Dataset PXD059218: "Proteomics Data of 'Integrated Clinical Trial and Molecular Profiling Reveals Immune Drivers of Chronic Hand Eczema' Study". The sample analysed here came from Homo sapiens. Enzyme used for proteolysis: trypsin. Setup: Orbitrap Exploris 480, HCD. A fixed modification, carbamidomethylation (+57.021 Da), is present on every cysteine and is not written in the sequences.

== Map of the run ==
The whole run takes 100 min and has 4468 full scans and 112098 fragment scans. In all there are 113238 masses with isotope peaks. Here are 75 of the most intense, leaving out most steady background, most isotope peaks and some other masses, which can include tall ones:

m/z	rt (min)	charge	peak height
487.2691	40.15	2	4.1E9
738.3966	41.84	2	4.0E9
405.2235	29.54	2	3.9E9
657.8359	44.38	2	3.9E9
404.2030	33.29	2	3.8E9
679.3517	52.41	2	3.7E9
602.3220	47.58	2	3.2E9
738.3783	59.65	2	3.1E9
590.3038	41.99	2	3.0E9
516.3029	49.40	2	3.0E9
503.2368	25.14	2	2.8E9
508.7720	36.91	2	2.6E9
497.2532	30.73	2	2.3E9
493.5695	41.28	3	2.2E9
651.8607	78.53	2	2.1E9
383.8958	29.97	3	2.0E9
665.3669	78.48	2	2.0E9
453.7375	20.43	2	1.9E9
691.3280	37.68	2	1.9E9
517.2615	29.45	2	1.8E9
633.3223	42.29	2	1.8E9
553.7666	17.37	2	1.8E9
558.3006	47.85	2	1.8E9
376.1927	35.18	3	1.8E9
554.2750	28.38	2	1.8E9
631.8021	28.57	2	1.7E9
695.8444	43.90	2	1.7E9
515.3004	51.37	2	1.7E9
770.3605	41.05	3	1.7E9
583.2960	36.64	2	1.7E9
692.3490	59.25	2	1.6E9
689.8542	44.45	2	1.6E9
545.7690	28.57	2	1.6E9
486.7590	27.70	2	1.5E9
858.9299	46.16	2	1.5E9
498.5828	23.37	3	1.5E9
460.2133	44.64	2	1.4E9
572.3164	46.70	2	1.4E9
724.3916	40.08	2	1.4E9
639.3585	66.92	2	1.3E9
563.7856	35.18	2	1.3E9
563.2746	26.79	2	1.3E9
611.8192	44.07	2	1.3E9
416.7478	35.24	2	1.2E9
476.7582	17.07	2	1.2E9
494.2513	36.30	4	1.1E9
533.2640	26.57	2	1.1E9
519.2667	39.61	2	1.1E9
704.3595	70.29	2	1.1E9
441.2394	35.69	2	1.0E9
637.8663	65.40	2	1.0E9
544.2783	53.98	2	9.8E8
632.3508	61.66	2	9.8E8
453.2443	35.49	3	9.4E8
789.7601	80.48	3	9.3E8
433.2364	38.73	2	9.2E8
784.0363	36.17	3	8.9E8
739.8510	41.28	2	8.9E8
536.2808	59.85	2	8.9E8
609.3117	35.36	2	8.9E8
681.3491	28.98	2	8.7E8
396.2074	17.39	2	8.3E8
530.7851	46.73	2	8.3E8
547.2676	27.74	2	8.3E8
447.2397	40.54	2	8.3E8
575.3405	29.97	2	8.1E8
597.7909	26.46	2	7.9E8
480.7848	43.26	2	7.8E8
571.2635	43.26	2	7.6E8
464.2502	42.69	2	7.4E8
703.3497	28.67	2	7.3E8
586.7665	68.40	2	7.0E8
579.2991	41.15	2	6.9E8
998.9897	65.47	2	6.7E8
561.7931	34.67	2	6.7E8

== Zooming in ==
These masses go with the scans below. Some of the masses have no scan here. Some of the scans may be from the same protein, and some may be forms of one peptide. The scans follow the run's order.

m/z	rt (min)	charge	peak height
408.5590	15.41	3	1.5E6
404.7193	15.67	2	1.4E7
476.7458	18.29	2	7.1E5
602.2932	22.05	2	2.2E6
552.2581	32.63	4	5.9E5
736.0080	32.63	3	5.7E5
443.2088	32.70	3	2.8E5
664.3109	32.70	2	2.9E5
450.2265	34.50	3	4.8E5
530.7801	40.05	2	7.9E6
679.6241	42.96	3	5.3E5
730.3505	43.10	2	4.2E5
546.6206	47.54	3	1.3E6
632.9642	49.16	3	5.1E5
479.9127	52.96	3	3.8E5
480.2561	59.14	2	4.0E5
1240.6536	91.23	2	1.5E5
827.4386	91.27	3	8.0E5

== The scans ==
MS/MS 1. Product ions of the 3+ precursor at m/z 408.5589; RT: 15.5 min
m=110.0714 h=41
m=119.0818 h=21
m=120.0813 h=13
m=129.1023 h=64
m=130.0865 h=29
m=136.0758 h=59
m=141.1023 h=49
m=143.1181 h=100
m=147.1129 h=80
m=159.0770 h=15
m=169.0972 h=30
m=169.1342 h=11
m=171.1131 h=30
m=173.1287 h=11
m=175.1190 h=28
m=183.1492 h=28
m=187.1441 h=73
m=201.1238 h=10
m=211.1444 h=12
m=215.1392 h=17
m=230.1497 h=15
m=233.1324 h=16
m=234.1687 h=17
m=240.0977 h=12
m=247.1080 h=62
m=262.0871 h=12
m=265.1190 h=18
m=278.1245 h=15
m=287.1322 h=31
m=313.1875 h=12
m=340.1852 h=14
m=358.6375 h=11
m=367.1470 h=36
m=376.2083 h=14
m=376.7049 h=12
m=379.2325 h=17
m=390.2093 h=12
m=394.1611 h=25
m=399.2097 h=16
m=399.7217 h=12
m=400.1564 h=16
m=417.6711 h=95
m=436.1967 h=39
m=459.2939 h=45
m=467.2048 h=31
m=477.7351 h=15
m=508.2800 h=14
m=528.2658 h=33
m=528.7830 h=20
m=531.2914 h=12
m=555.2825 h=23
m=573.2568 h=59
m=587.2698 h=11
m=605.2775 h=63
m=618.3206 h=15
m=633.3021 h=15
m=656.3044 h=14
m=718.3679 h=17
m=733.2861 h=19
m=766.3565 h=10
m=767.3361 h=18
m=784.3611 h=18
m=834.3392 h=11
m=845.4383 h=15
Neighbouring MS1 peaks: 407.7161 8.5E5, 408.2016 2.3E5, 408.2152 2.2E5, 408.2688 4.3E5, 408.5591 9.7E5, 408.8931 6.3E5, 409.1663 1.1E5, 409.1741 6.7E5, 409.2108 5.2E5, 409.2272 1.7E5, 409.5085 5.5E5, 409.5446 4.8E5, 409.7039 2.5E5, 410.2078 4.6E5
Peak identities: 147.1129: y1, 129.1023: y1-H2O, 141.1023: a2, 459.2939: y4, 169.0972: b2, 130.0865: y1-NH3, 379.2325: b4, 618.3206: b6-H2O, 845.4383: y7, 230.1497: y4++, 508.2800: b5, 376.2083: y10+++
Ranking:
1. PAPIEQEPSKK	98%
Protein: Serine--tRNA ligase, cytoplasmic (SARS1, P49591)

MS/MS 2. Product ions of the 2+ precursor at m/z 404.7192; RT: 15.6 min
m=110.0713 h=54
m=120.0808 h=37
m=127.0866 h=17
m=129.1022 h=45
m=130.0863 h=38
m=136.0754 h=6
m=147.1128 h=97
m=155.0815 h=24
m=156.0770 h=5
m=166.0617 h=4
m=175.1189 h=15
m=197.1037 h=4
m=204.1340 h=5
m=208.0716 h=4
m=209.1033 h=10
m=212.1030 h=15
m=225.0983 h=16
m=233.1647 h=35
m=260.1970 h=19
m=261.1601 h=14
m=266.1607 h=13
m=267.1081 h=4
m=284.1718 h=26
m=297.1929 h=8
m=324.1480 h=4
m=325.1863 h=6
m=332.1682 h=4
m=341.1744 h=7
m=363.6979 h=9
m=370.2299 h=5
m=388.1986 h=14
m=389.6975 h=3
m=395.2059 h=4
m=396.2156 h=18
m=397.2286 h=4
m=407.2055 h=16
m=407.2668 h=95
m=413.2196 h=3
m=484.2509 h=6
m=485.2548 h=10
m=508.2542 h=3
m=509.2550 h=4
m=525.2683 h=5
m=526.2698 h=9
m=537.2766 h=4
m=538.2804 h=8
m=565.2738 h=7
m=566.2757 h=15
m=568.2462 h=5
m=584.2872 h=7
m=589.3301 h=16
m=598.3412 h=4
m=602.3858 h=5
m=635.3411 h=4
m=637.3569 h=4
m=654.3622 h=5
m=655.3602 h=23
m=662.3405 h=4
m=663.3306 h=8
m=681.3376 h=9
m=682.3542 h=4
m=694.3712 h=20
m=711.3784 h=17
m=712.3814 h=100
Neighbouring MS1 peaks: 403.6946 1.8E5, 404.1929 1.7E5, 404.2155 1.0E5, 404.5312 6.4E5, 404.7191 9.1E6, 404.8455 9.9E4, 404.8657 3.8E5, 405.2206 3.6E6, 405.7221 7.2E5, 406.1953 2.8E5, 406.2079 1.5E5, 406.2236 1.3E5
Peak identities: 147.1128: y1, 110.0713: Imm-H, 129.1022: y1-H2O, 130.0863: y1-NH3, 284.1718: y2, 155.0815: b2, 711.3784: y7, 127.0866: a2, 212.1030: b3, 266.1607: y2-H2O, 297.1929: a4, 484.2509: y4, 325.1863: b4, 525.2683: b6, 654.3622: y6, 395.2059: y3-H2O
Ranking:
1. PGGLAEHK	99%
Protein: Decorin (DCN, P07585)

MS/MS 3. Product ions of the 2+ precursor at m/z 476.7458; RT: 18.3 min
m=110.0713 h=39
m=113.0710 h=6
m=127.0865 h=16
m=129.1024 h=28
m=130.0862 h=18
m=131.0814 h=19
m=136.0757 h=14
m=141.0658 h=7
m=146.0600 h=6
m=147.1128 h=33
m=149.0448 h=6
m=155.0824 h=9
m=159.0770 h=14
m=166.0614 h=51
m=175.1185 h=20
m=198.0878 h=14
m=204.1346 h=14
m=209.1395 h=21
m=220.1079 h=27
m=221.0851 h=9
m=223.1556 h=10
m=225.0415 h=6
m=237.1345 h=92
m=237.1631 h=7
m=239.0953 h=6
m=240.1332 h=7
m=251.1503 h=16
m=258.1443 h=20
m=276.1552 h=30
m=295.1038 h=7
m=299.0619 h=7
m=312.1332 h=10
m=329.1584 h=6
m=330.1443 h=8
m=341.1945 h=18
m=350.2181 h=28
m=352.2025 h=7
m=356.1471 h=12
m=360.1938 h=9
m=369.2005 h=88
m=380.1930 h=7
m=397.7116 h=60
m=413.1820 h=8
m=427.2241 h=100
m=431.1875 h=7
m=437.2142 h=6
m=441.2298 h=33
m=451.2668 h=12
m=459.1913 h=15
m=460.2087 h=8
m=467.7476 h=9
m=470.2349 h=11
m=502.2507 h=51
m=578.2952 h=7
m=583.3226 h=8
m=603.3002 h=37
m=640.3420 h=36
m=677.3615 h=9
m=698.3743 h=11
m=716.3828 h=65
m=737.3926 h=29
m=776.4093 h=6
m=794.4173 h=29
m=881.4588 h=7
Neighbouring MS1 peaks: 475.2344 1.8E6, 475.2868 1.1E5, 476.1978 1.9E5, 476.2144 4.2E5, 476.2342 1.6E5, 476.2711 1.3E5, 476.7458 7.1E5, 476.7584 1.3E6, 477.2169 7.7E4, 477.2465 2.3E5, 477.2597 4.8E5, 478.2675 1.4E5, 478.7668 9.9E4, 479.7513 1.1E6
Peak identities: 369.2005: y7++, 397.7116: y8++, 110.0713: Imm-H, 640.3420: y6, 441.2298: y9++, 147.1128: y1, 737.3926: y7, 794.4173: y8, 129.1024: y1-H2O, 131.0814: a2, 130.0862: y1-NH3, 341.1945: y3, 198.0878: b3-H2O, 204.1346: y2, 159.0770: b2, 470.2349: y4, 360.1938: y7-H2O++, 467.7476: parent-H2O++, 583.3226: y5, 881.4588: y9, 141.0658: b2-H2O, 380.1930: int LEH, 776.4093: y8-H2O, 437.2142: int GLEH
Ranking:
1. ASGPGLEHGK	99%
Protein: Filamin-B (FLNB, O75369)

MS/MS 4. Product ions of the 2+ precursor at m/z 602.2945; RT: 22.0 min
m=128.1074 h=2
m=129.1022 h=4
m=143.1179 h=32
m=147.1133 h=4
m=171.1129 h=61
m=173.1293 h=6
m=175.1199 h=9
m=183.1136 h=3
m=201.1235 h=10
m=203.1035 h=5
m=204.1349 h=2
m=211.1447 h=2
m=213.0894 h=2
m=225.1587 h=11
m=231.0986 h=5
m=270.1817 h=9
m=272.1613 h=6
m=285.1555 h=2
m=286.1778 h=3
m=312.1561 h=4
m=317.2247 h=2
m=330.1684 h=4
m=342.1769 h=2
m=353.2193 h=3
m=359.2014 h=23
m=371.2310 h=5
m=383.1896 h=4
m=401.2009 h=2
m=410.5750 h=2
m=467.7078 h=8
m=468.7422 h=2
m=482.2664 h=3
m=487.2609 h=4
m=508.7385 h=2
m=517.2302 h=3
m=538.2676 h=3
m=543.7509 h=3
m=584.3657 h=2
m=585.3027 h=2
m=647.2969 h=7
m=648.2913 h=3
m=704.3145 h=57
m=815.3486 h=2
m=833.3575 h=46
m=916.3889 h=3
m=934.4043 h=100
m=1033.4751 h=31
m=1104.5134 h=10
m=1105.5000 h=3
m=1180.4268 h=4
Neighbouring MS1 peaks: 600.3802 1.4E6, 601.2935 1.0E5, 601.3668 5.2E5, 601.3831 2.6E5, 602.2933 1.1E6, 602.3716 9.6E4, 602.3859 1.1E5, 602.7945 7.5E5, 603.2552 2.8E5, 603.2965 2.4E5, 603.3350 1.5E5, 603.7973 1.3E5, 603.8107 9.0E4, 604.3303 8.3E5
Peak identities: 934.4043: y8, 171.1129: b2, 704.3145: y6, 833.3575: y7, 143.1179: a2, 1033.4751: y9, 359.2014: y3, 201.1235: int VT, 1104.5134: y10, 270.1817: b3, 175.1199: y1, 467.7078: y8++, 647.2969: y5, 173.1293: int VT-CO, 272.1613: int AVT, 231.0986: int TE, 203.1035: int TE-CO, 371.2310: b4, 487.2609: y4, 330.1684: int VTE, 312.1561: int VTE-H2O, 916.3889: y8-H2O, 543.7509: y10-H2O++, 183.1136: int VT-H2O, 482.2664: b5-H2O, 353.2193: b4-H2O, 401.2009: int AVTE, 342.1769: y3-NH3, 815.3486: y7-H2O, 213.0894: int TE-H2O
Ranking:
1. VAVTEGCQPSR	99%
Protein: Filamin-B (FLNB, O75369)

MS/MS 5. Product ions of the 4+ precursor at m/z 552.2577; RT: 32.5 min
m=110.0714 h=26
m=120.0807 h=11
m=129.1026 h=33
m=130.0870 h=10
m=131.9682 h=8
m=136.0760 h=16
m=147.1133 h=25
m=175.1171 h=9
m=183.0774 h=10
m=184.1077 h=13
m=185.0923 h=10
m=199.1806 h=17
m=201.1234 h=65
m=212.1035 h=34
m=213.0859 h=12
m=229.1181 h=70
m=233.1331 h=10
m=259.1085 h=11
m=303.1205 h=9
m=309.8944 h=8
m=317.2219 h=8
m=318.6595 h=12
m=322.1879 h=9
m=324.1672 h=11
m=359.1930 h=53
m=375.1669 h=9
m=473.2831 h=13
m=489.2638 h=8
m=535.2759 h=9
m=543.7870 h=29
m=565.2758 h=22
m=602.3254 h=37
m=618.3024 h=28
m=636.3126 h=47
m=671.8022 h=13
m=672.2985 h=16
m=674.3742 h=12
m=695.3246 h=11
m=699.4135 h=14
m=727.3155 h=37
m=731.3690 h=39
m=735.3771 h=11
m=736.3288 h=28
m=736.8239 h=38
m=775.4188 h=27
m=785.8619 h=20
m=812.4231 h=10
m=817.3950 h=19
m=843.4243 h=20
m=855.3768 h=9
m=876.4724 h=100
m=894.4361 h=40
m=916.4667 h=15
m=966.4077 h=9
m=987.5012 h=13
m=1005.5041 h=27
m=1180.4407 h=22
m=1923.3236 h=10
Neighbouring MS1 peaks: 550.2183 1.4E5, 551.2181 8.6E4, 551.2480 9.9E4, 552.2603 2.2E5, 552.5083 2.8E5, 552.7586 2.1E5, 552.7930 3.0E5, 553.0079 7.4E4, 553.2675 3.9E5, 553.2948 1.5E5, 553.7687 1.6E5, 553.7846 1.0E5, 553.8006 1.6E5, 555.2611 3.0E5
Peak identities: 359.1930: y3, 636.3126: b7, 736.8239: y12++ isotope, 727.3155: y12-H2O++, 129.1026: y1-H2O, 736.3288: y12++, 618.3024: b7-H2O, 110.0714: Imm-H, 147.1133: y1, 565.2758: b6, 785.8619: y13++, 817.3950: y7, 672.2985: y11++ isotope, 916.4667: y8, 671.8022: y11++, 318.6595: b7++, 735.3771: b8, 695.3246: b13++, 324.1672: b3, 130.0870: y1-NH3
Ranking:
1. VHSPSGAVEECHVSELEPDK	90%
Protein: Filamin-B (FLNB, O75369)

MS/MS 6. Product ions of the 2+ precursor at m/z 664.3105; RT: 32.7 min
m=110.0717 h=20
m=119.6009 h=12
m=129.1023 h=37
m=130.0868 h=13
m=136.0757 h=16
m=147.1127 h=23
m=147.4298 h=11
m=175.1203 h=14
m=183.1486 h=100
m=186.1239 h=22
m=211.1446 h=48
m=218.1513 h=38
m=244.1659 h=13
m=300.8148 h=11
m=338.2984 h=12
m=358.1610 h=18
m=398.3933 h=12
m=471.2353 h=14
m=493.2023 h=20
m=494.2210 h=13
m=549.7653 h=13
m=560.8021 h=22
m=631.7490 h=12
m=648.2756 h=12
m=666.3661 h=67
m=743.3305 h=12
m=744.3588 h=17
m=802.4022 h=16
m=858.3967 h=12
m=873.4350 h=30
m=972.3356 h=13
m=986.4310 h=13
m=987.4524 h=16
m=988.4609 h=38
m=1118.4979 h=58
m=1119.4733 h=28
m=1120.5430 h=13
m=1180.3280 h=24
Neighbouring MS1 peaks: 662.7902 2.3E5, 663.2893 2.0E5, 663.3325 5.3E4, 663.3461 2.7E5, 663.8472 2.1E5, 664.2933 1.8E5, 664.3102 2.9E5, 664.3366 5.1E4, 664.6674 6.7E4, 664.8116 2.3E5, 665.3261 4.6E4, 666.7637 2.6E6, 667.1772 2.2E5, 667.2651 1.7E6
Peak identities: 183.1486: a2, 211.1446: b2, 218.1513: y2, 129.1023: y1-H2O, 147.1127: y1, 110.0717: Imm-H, 493.2023: y4, 471.2353: b4, 130.0868: y1-NH3, 986.4310: y8
Ranking:
1. PIMENHICDAK	99%
Protein: Tryptase beta-2 (TPSB2, P20231) (or a close relative)

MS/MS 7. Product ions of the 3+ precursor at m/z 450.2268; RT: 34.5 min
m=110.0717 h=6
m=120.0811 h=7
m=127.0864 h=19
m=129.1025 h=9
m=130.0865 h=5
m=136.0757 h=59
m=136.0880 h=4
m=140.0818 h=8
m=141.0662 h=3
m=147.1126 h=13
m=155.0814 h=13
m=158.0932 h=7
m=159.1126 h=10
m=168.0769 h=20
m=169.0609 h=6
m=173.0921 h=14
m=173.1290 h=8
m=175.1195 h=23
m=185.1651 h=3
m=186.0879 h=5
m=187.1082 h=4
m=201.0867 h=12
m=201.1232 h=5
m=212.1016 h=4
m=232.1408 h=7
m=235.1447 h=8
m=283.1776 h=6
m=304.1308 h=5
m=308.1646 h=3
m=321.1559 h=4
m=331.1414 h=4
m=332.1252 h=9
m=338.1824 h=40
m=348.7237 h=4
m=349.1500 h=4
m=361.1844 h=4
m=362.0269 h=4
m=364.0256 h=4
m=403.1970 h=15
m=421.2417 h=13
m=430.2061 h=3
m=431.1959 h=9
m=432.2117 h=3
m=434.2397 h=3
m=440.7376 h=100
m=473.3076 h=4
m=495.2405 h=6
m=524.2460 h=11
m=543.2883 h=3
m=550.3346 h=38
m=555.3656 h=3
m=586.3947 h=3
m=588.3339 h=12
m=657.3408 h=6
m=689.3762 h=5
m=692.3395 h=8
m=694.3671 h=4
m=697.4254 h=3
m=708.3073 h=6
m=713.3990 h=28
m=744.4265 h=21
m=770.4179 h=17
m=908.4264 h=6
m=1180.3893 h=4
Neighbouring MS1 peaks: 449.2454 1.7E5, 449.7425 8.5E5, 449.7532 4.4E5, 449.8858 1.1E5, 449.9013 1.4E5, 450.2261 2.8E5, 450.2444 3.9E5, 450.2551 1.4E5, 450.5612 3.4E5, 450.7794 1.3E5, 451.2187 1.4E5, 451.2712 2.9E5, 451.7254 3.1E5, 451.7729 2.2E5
Peak identities: 136.0757: Imm-Y, 175.1195: y1, 524.2460: y4, 692.3395: y6, 232.1408: y2, 158.0932: y1-NH3, 657.3408: b6, 110.0717: Imm-H, 361.1844: y3
Ranking:
1. YGLHVSPAYEGR	90%
Protein: Nectin-4 (NECTIN4, Q96NY8)
Another precursor seems to contribute: QGYVIYR, charge 2, m/z 449.74; its peaks: 186.0879: b2, 338.1824: y2, 349.1500: b3, 550.3346: y4, 713.3990: y5, 770.4179: y6

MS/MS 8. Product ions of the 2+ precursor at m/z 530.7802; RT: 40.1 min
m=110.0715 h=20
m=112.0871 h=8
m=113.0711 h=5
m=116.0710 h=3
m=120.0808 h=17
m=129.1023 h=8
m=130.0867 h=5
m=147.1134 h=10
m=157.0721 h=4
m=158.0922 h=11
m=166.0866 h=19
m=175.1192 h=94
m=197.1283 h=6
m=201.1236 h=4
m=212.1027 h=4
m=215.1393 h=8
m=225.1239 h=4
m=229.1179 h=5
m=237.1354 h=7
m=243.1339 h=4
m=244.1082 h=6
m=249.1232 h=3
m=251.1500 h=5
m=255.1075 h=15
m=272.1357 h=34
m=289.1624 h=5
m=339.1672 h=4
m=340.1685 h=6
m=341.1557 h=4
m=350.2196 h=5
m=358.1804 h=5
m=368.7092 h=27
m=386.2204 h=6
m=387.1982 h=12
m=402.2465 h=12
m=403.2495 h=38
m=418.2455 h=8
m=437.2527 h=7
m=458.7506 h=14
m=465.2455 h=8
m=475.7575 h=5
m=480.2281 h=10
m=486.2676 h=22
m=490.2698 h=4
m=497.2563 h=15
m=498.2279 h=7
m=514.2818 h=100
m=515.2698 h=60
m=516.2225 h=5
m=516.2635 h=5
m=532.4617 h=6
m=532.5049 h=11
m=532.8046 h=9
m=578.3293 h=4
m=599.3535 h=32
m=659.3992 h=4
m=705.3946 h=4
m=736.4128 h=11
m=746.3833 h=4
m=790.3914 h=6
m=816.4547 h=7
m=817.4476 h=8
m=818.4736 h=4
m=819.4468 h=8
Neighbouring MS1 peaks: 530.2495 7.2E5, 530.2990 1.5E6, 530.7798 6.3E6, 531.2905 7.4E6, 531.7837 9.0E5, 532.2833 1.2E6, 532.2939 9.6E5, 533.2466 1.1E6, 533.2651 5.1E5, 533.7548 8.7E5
Peak identities: none
Ranking: unknown

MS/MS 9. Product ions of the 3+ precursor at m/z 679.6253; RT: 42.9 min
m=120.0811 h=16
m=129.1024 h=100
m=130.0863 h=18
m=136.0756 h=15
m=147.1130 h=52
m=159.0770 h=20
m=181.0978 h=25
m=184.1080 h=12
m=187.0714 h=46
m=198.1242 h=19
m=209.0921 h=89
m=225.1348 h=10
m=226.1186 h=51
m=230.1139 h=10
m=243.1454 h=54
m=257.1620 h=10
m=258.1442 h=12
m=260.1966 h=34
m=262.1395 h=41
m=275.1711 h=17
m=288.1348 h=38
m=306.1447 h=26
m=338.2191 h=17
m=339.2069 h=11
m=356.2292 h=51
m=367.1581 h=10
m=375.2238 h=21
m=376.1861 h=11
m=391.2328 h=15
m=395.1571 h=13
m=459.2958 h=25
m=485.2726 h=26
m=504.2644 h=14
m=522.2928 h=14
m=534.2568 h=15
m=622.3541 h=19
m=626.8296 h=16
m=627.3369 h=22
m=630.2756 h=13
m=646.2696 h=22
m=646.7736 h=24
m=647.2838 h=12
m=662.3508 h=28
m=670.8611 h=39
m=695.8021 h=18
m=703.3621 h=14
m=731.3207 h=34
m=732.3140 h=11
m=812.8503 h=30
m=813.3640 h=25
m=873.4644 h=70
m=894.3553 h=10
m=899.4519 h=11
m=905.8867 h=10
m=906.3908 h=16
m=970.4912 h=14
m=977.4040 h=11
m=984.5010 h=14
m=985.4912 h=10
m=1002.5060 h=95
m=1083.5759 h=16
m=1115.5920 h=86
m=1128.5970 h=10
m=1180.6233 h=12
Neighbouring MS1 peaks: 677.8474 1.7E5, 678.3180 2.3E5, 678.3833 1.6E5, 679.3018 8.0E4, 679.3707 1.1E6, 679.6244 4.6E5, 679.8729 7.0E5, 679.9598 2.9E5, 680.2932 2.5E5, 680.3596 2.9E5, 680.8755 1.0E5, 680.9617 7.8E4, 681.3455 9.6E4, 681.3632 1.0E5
Peak identities: 129.1024: y1-H2O, 209.0921: b2-H2O, 147.1130: y1, 260.1966: y2, 731.3207: y12++, 812.8503: y13++, 646.7736: y10++ isotope, 646.2696: y10++, 375.2238: y3, 130.0863: y1-NH3, 695.8021: y11++, 906.3908: y15++ isotope, 136.0756: Imm-Y, 504.2644: y4, 395.1571: b4-H2O, 905.8867: y15++, 894.3553: y7
Ranking:
1. EPGEYAVHIM[Oxidation]CDDEDIK	99%
Protein: Filamin-B (FLNB, O75369)
Another precursor seems to contribute: NKLEGLEDALQK, charge 2, m/z 679.37; its peaks: 243.1454: b2, 275.1711: y2, 356.2292: b3, 459.2958: y4, 485.2726: b4, 703.3621: y6, 873.4644: y8, 899.4519: b8, 1002.5060: y9, 1115.5920: y10

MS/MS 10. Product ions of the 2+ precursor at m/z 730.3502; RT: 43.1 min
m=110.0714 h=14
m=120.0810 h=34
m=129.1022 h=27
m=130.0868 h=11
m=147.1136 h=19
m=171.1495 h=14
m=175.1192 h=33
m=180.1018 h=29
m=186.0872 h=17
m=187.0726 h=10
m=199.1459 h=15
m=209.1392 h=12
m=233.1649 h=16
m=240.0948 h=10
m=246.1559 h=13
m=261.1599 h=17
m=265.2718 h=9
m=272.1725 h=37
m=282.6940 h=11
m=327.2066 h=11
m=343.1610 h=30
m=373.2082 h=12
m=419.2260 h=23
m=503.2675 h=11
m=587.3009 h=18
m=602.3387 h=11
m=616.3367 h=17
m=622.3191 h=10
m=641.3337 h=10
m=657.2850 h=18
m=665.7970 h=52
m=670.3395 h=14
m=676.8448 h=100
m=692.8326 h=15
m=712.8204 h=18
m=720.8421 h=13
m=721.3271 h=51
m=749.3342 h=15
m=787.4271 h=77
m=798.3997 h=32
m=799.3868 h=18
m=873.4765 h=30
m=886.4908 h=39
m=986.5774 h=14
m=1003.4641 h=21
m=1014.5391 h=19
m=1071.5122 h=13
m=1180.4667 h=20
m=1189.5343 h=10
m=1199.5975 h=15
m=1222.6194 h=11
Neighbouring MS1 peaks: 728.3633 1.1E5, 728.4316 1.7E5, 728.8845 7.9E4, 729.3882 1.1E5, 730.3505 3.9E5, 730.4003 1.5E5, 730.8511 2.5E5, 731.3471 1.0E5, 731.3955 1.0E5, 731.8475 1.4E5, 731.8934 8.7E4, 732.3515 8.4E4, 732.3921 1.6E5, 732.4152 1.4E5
Peak identities: 787.4271: y7, 886.4908: y8, 175.1192: y1, 1014.5391: y9, 692.8326: y13-H2O++, 246.1559: y2, 602.3387: y5, 503.2675: y4
Ranking:
1. GDSGEQVGQVAWAR	99%
Protein: Nectin-4 (NECTIN4, Q96NY8)

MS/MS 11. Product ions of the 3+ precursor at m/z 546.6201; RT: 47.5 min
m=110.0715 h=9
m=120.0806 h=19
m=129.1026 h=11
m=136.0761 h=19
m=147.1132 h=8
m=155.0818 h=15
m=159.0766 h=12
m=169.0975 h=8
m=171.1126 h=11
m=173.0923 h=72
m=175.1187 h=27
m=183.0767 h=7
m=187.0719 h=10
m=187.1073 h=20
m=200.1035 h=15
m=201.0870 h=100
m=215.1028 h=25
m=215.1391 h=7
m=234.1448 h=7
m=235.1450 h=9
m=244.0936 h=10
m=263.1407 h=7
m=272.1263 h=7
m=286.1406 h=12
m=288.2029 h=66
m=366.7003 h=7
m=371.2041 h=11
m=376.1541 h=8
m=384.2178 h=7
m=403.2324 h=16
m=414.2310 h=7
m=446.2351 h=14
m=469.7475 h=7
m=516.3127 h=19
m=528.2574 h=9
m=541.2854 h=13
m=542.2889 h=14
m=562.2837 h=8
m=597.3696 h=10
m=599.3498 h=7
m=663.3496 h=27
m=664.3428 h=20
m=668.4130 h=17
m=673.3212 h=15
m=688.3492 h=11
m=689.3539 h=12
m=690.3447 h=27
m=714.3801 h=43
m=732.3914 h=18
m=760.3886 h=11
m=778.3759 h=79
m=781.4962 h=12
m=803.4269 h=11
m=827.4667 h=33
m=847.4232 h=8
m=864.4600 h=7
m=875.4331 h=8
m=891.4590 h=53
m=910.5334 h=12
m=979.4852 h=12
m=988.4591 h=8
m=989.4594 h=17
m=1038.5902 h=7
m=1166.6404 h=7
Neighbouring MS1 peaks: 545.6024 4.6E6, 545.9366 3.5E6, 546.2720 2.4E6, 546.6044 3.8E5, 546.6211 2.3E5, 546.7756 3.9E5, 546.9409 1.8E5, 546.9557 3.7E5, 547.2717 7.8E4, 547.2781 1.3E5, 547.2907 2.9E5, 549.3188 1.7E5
Peak identities: 215.1028: b2, 187.1073: a2, 668.4130: y6, 910.5334: y8, 286.1406: b3, 781.4962: y7, 371.2041: y3, 129.1026: y1-H2O, 597.3696: y5, 110.0715: Imm-H, 147.1132: y1, 1166.6404: y11, 1038.5902: y9, 234.1448: y2
Ranking:
1. VDAGEGAQELALLHSK	90%
Protein: Nectin-4 (NECTIN4, Q96NY8)
Another precursor seems to contribute: AEIDM[Oxidation]LDIR, charge 2, m/z 546.27; its peaks: 175.1187: y1, 201.0870: b2, 288.2029: y2, 403.2324: y3, 516.3127: y4, 663.3496: y5, 778.3759: y6, 891.4590: y7

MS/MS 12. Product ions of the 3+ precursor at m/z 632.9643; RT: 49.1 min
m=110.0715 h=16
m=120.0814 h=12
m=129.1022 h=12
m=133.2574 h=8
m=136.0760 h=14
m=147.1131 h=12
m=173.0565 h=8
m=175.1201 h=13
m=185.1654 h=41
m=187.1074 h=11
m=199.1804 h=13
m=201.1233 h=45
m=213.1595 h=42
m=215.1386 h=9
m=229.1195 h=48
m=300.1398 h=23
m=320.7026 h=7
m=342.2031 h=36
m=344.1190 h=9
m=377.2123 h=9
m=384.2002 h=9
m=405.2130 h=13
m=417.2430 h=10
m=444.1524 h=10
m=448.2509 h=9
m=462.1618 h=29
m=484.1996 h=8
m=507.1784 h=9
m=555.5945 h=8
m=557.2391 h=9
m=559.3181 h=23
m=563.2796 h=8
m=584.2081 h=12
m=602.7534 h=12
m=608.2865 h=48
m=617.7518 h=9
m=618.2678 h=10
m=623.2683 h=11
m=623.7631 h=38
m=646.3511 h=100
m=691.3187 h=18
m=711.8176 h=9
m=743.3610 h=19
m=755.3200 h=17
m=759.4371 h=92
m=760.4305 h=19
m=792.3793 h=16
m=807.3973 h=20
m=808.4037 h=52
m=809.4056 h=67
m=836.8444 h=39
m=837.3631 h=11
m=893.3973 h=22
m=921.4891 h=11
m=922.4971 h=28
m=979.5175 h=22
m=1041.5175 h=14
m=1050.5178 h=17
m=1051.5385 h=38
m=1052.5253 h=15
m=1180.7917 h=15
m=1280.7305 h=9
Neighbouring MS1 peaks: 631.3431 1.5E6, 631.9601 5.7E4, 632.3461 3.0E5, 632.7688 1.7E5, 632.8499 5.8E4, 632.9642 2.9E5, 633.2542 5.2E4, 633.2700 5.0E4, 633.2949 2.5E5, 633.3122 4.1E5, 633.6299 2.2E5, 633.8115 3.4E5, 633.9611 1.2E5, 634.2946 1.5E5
Peak identities: 608.2865: y5, 229.1195: b2, 201.1233: a2, 743.3610: b6, 691.3187: y6-CH4SO, 755.3200: y6, 110.0715: Imm-H, 1041.5175: b9, 175.1201: y1, 120.0814: Imm-F, 377.2123: y3, 711.8176: y12++, 448.2509: y4, 563.2796: b10-NH3++
Ranking:
1. VEFVHMLNATM[Oxidation]CATTR	99%
Protein: Serine--tRNA ligase, cytoplasmic (SARS1, P49591)

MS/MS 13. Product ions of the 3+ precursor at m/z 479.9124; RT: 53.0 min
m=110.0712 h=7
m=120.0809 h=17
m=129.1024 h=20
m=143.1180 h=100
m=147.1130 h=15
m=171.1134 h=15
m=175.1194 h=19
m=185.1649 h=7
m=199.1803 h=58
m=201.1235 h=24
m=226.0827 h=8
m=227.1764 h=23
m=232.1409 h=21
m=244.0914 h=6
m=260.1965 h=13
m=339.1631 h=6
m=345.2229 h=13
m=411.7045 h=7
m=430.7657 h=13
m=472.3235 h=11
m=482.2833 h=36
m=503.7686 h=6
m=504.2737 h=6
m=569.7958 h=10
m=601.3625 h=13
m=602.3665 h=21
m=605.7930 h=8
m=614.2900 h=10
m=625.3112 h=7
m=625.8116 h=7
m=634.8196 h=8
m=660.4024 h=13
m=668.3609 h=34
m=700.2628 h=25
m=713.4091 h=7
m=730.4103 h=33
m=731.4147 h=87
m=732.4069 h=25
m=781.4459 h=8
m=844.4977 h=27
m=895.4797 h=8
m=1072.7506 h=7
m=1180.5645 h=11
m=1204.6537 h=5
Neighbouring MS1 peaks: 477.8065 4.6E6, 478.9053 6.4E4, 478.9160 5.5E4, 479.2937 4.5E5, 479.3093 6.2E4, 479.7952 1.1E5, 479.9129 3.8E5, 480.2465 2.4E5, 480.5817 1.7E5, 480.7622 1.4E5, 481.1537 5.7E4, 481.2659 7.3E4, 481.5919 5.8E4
Peak identities: 143.1180: a2, 482.2833: y4, 668.3609: y5, 232.1409: y2, 175.1194: y1, 171.1134: b2, 345.2229: y3, 569.7958: y9++, 895.4797: y7, 781.4459: y6, 625.8116: y10-NH3++, 110.0712: Imm-H, 625.3112: y10-H2O++, 504.2737: y8-NH3++ isotope, 503.7686: y8-NH3++
Ranking:
1. GLEDQNLWHIGR	99%
Protein: Nectin-4 (NECTIN4, Q96NY8)

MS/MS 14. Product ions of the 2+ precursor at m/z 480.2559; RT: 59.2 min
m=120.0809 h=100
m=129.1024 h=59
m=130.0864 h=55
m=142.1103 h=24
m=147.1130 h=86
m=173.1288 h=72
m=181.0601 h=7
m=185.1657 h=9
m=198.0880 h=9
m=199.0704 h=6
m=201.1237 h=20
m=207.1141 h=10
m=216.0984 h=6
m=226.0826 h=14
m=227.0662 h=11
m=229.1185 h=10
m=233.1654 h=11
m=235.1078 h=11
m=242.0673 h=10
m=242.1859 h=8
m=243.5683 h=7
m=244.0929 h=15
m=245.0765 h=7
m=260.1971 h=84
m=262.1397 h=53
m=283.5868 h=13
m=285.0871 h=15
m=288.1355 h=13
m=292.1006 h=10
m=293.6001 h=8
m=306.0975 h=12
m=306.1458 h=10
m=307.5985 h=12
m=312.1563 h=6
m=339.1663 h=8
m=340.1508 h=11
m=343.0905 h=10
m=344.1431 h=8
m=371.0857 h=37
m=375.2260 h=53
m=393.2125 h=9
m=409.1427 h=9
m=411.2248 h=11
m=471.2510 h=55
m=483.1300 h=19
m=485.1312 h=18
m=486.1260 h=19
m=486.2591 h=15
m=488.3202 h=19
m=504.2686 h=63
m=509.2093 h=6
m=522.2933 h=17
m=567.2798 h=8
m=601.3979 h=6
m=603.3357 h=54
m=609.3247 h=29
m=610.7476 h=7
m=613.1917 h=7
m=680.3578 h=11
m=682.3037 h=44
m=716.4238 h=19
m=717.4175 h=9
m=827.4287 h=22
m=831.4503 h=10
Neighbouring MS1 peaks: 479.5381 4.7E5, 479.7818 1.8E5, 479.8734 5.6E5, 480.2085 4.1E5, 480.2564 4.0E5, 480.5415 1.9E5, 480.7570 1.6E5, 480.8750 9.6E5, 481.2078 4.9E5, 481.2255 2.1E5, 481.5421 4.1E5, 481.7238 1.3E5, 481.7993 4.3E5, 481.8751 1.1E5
Peak identities: 147.1130: y1, 260.1971: y2, 504.2686: y4, 129.1024: y1-H2O, 471.2510: parent-H2O++, 130.0864: y1-NH3, 375.2260: y3, 682.3037: b6-H2O, 716.4238: y6, 244.0929: b2, 486.2591: y4-H2O, 226.0826: b2-H2O, 227.0662: b2-NH3, 831.4503: y7, 567.2798: b5-H2O, 242.1859: y2-H2O, 216.0984: a2
Ranking:
1. QDVLEDLK	60%
2. QDLVEDLK	40%
Protein: Interferon-induced very large GTPase 1 (GVINP1, Q7Z2Y8), if the peptide is right

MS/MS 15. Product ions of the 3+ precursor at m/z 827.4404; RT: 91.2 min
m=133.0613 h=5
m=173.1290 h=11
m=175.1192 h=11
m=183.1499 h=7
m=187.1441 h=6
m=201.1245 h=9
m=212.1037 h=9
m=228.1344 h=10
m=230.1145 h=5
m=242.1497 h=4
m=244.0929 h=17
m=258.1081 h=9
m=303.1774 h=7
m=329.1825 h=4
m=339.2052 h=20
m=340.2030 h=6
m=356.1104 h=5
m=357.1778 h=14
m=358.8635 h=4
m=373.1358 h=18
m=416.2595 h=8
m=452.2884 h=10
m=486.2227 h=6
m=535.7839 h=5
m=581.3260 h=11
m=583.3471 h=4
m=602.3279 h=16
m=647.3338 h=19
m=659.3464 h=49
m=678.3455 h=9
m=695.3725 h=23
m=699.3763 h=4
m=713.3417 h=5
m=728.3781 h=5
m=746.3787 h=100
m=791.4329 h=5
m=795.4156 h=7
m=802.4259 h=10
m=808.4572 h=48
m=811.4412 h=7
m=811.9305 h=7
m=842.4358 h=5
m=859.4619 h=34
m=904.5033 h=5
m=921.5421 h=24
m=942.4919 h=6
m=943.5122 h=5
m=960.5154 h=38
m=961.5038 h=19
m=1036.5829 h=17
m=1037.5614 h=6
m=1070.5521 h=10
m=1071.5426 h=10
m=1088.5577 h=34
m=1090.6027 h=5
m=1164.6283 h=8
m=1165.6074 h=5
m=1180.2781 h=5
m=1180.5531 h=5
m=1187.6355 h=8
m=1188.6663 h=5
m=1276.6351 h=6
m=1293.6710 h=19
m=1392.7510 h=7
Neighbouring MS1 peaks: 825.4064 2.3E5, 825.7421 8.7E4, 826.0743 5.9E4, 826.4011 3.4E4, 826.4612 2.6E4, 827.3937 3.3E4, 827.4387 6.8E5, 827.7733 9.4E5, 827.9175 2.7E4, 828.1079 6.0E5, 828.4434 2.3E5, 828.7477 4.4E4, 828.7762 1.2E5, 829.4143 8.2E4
Peak identities: 746.3787: y7, 659.3464: y6, 808.4572: b7, 960.5154: y9, 1088.5577: y10, 859.4619: y8, 921.5421: b8, 695.3725: b6, 339.2052: b3, 1293.6710: b11, 373.1358: int DQE, 1036.5829: b9, 244.0929: int EN, 602.3279: y5, 357.1778: int IEN, 581.3260: b5, 175.1192: y1, 173.1290: int LS-CO, 1071.5426: y19++, 228.1344: int NI, 1070.5521: y10-H2O, 452.2884: b4, 212.1037: int QT-H2O, 201.1245: int LS, 678.3455: b6-NH3, 258.1081: int QE, 1164.6283: b10, 1187.6355: y11, 416.2595: y3, 303.1774: y2, 1392.7510: b12, 183.1499: a2, 1276.6351: b11-NH3, 942.4919: y9-H2O, 486.2227: int IDQE, 728.3781: y7-H2O, 535.7839: y10-H2O++, 904.5033: b8-NH3, 842.4358: y8-NH3, 791.4329: b7-NH3, 230.1145: int QT, 242.1497: int LQ, 329.1825: int VQT
Ranking:
1. PLQIENIIDQEVQTLSGGELQR	99%
Protein: ATP-binding cassette sub-family E member 1 (ABCE1, P61221)

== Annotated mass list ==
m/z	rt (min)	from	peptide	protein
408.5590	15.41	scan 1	PAPIEQEPSKK	SARS1
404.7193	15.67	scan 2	PGGLAEHK	DCN
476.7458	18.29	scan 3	ASGPGLEHGK	FLNB
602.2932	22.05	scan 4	VAVTEGCQPSR	FLNB
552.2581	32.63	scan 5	VHSPSGAVEECHVSELEPDK	FLNB
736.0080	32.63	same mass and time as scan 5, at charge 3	VHSPSGAVEECHVSELEPDK	FLNB
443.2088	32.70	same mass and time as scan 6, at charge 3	PIMENHICDAK	TPSB2 (or a close relative)
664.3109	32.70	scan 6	PIMENHICDAK	TPSB2 (or a close relative)
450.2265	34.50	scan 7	YGLHVSPAYEGR	NECTIN4
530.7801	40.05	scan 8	not assigned	-
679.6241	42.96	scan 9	EPGEYAVHIM[Oxidation]CDDEDIK	FLNB
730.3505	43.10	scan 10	GDSGEQVGQVAWAR	NECTIN4
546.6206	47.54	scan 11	VDAGEGAQELALLHSK	NECTIN4
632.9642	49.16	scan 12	VEFVHMLNATM[Oxidation]CATTR	SARS1
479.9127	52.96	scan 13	GLEDQNLWHIGR	NECTIN4
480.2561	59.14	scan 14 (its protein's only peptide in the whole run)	QDVLEDLK (uncertain)	GVINP1, if the peptide is right (rests on one peptide)
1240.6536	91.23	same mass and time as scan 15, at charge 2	PLQIENIIDQEVQTLSGGELQR	ABCE1
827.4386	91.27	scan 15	PLQIENIIDQEVQTLSGGELQR	ABCE1

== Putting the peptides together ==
- Scans 1 and 12: 2 peptides of Serine--tRNA ligase, cytoplasmic (SARS1, P49591). These scans cover residues 420-435 and 473-483 of its 514 residues.
- Scans 3, 4, 5 and 9: 4 peptides of Filamin-B (FLNB, O75369). These scans cover residues 612-628, 1138-1147, 1320-1330 and 2323-2342 of its 2602 residues.
- Scans 7, 10, 11 and 13: 4 peptides of Nectin-4 (NECTIN4, Q96NY8). These scans cover residues 56-97 and 252-263 of its 510 residues.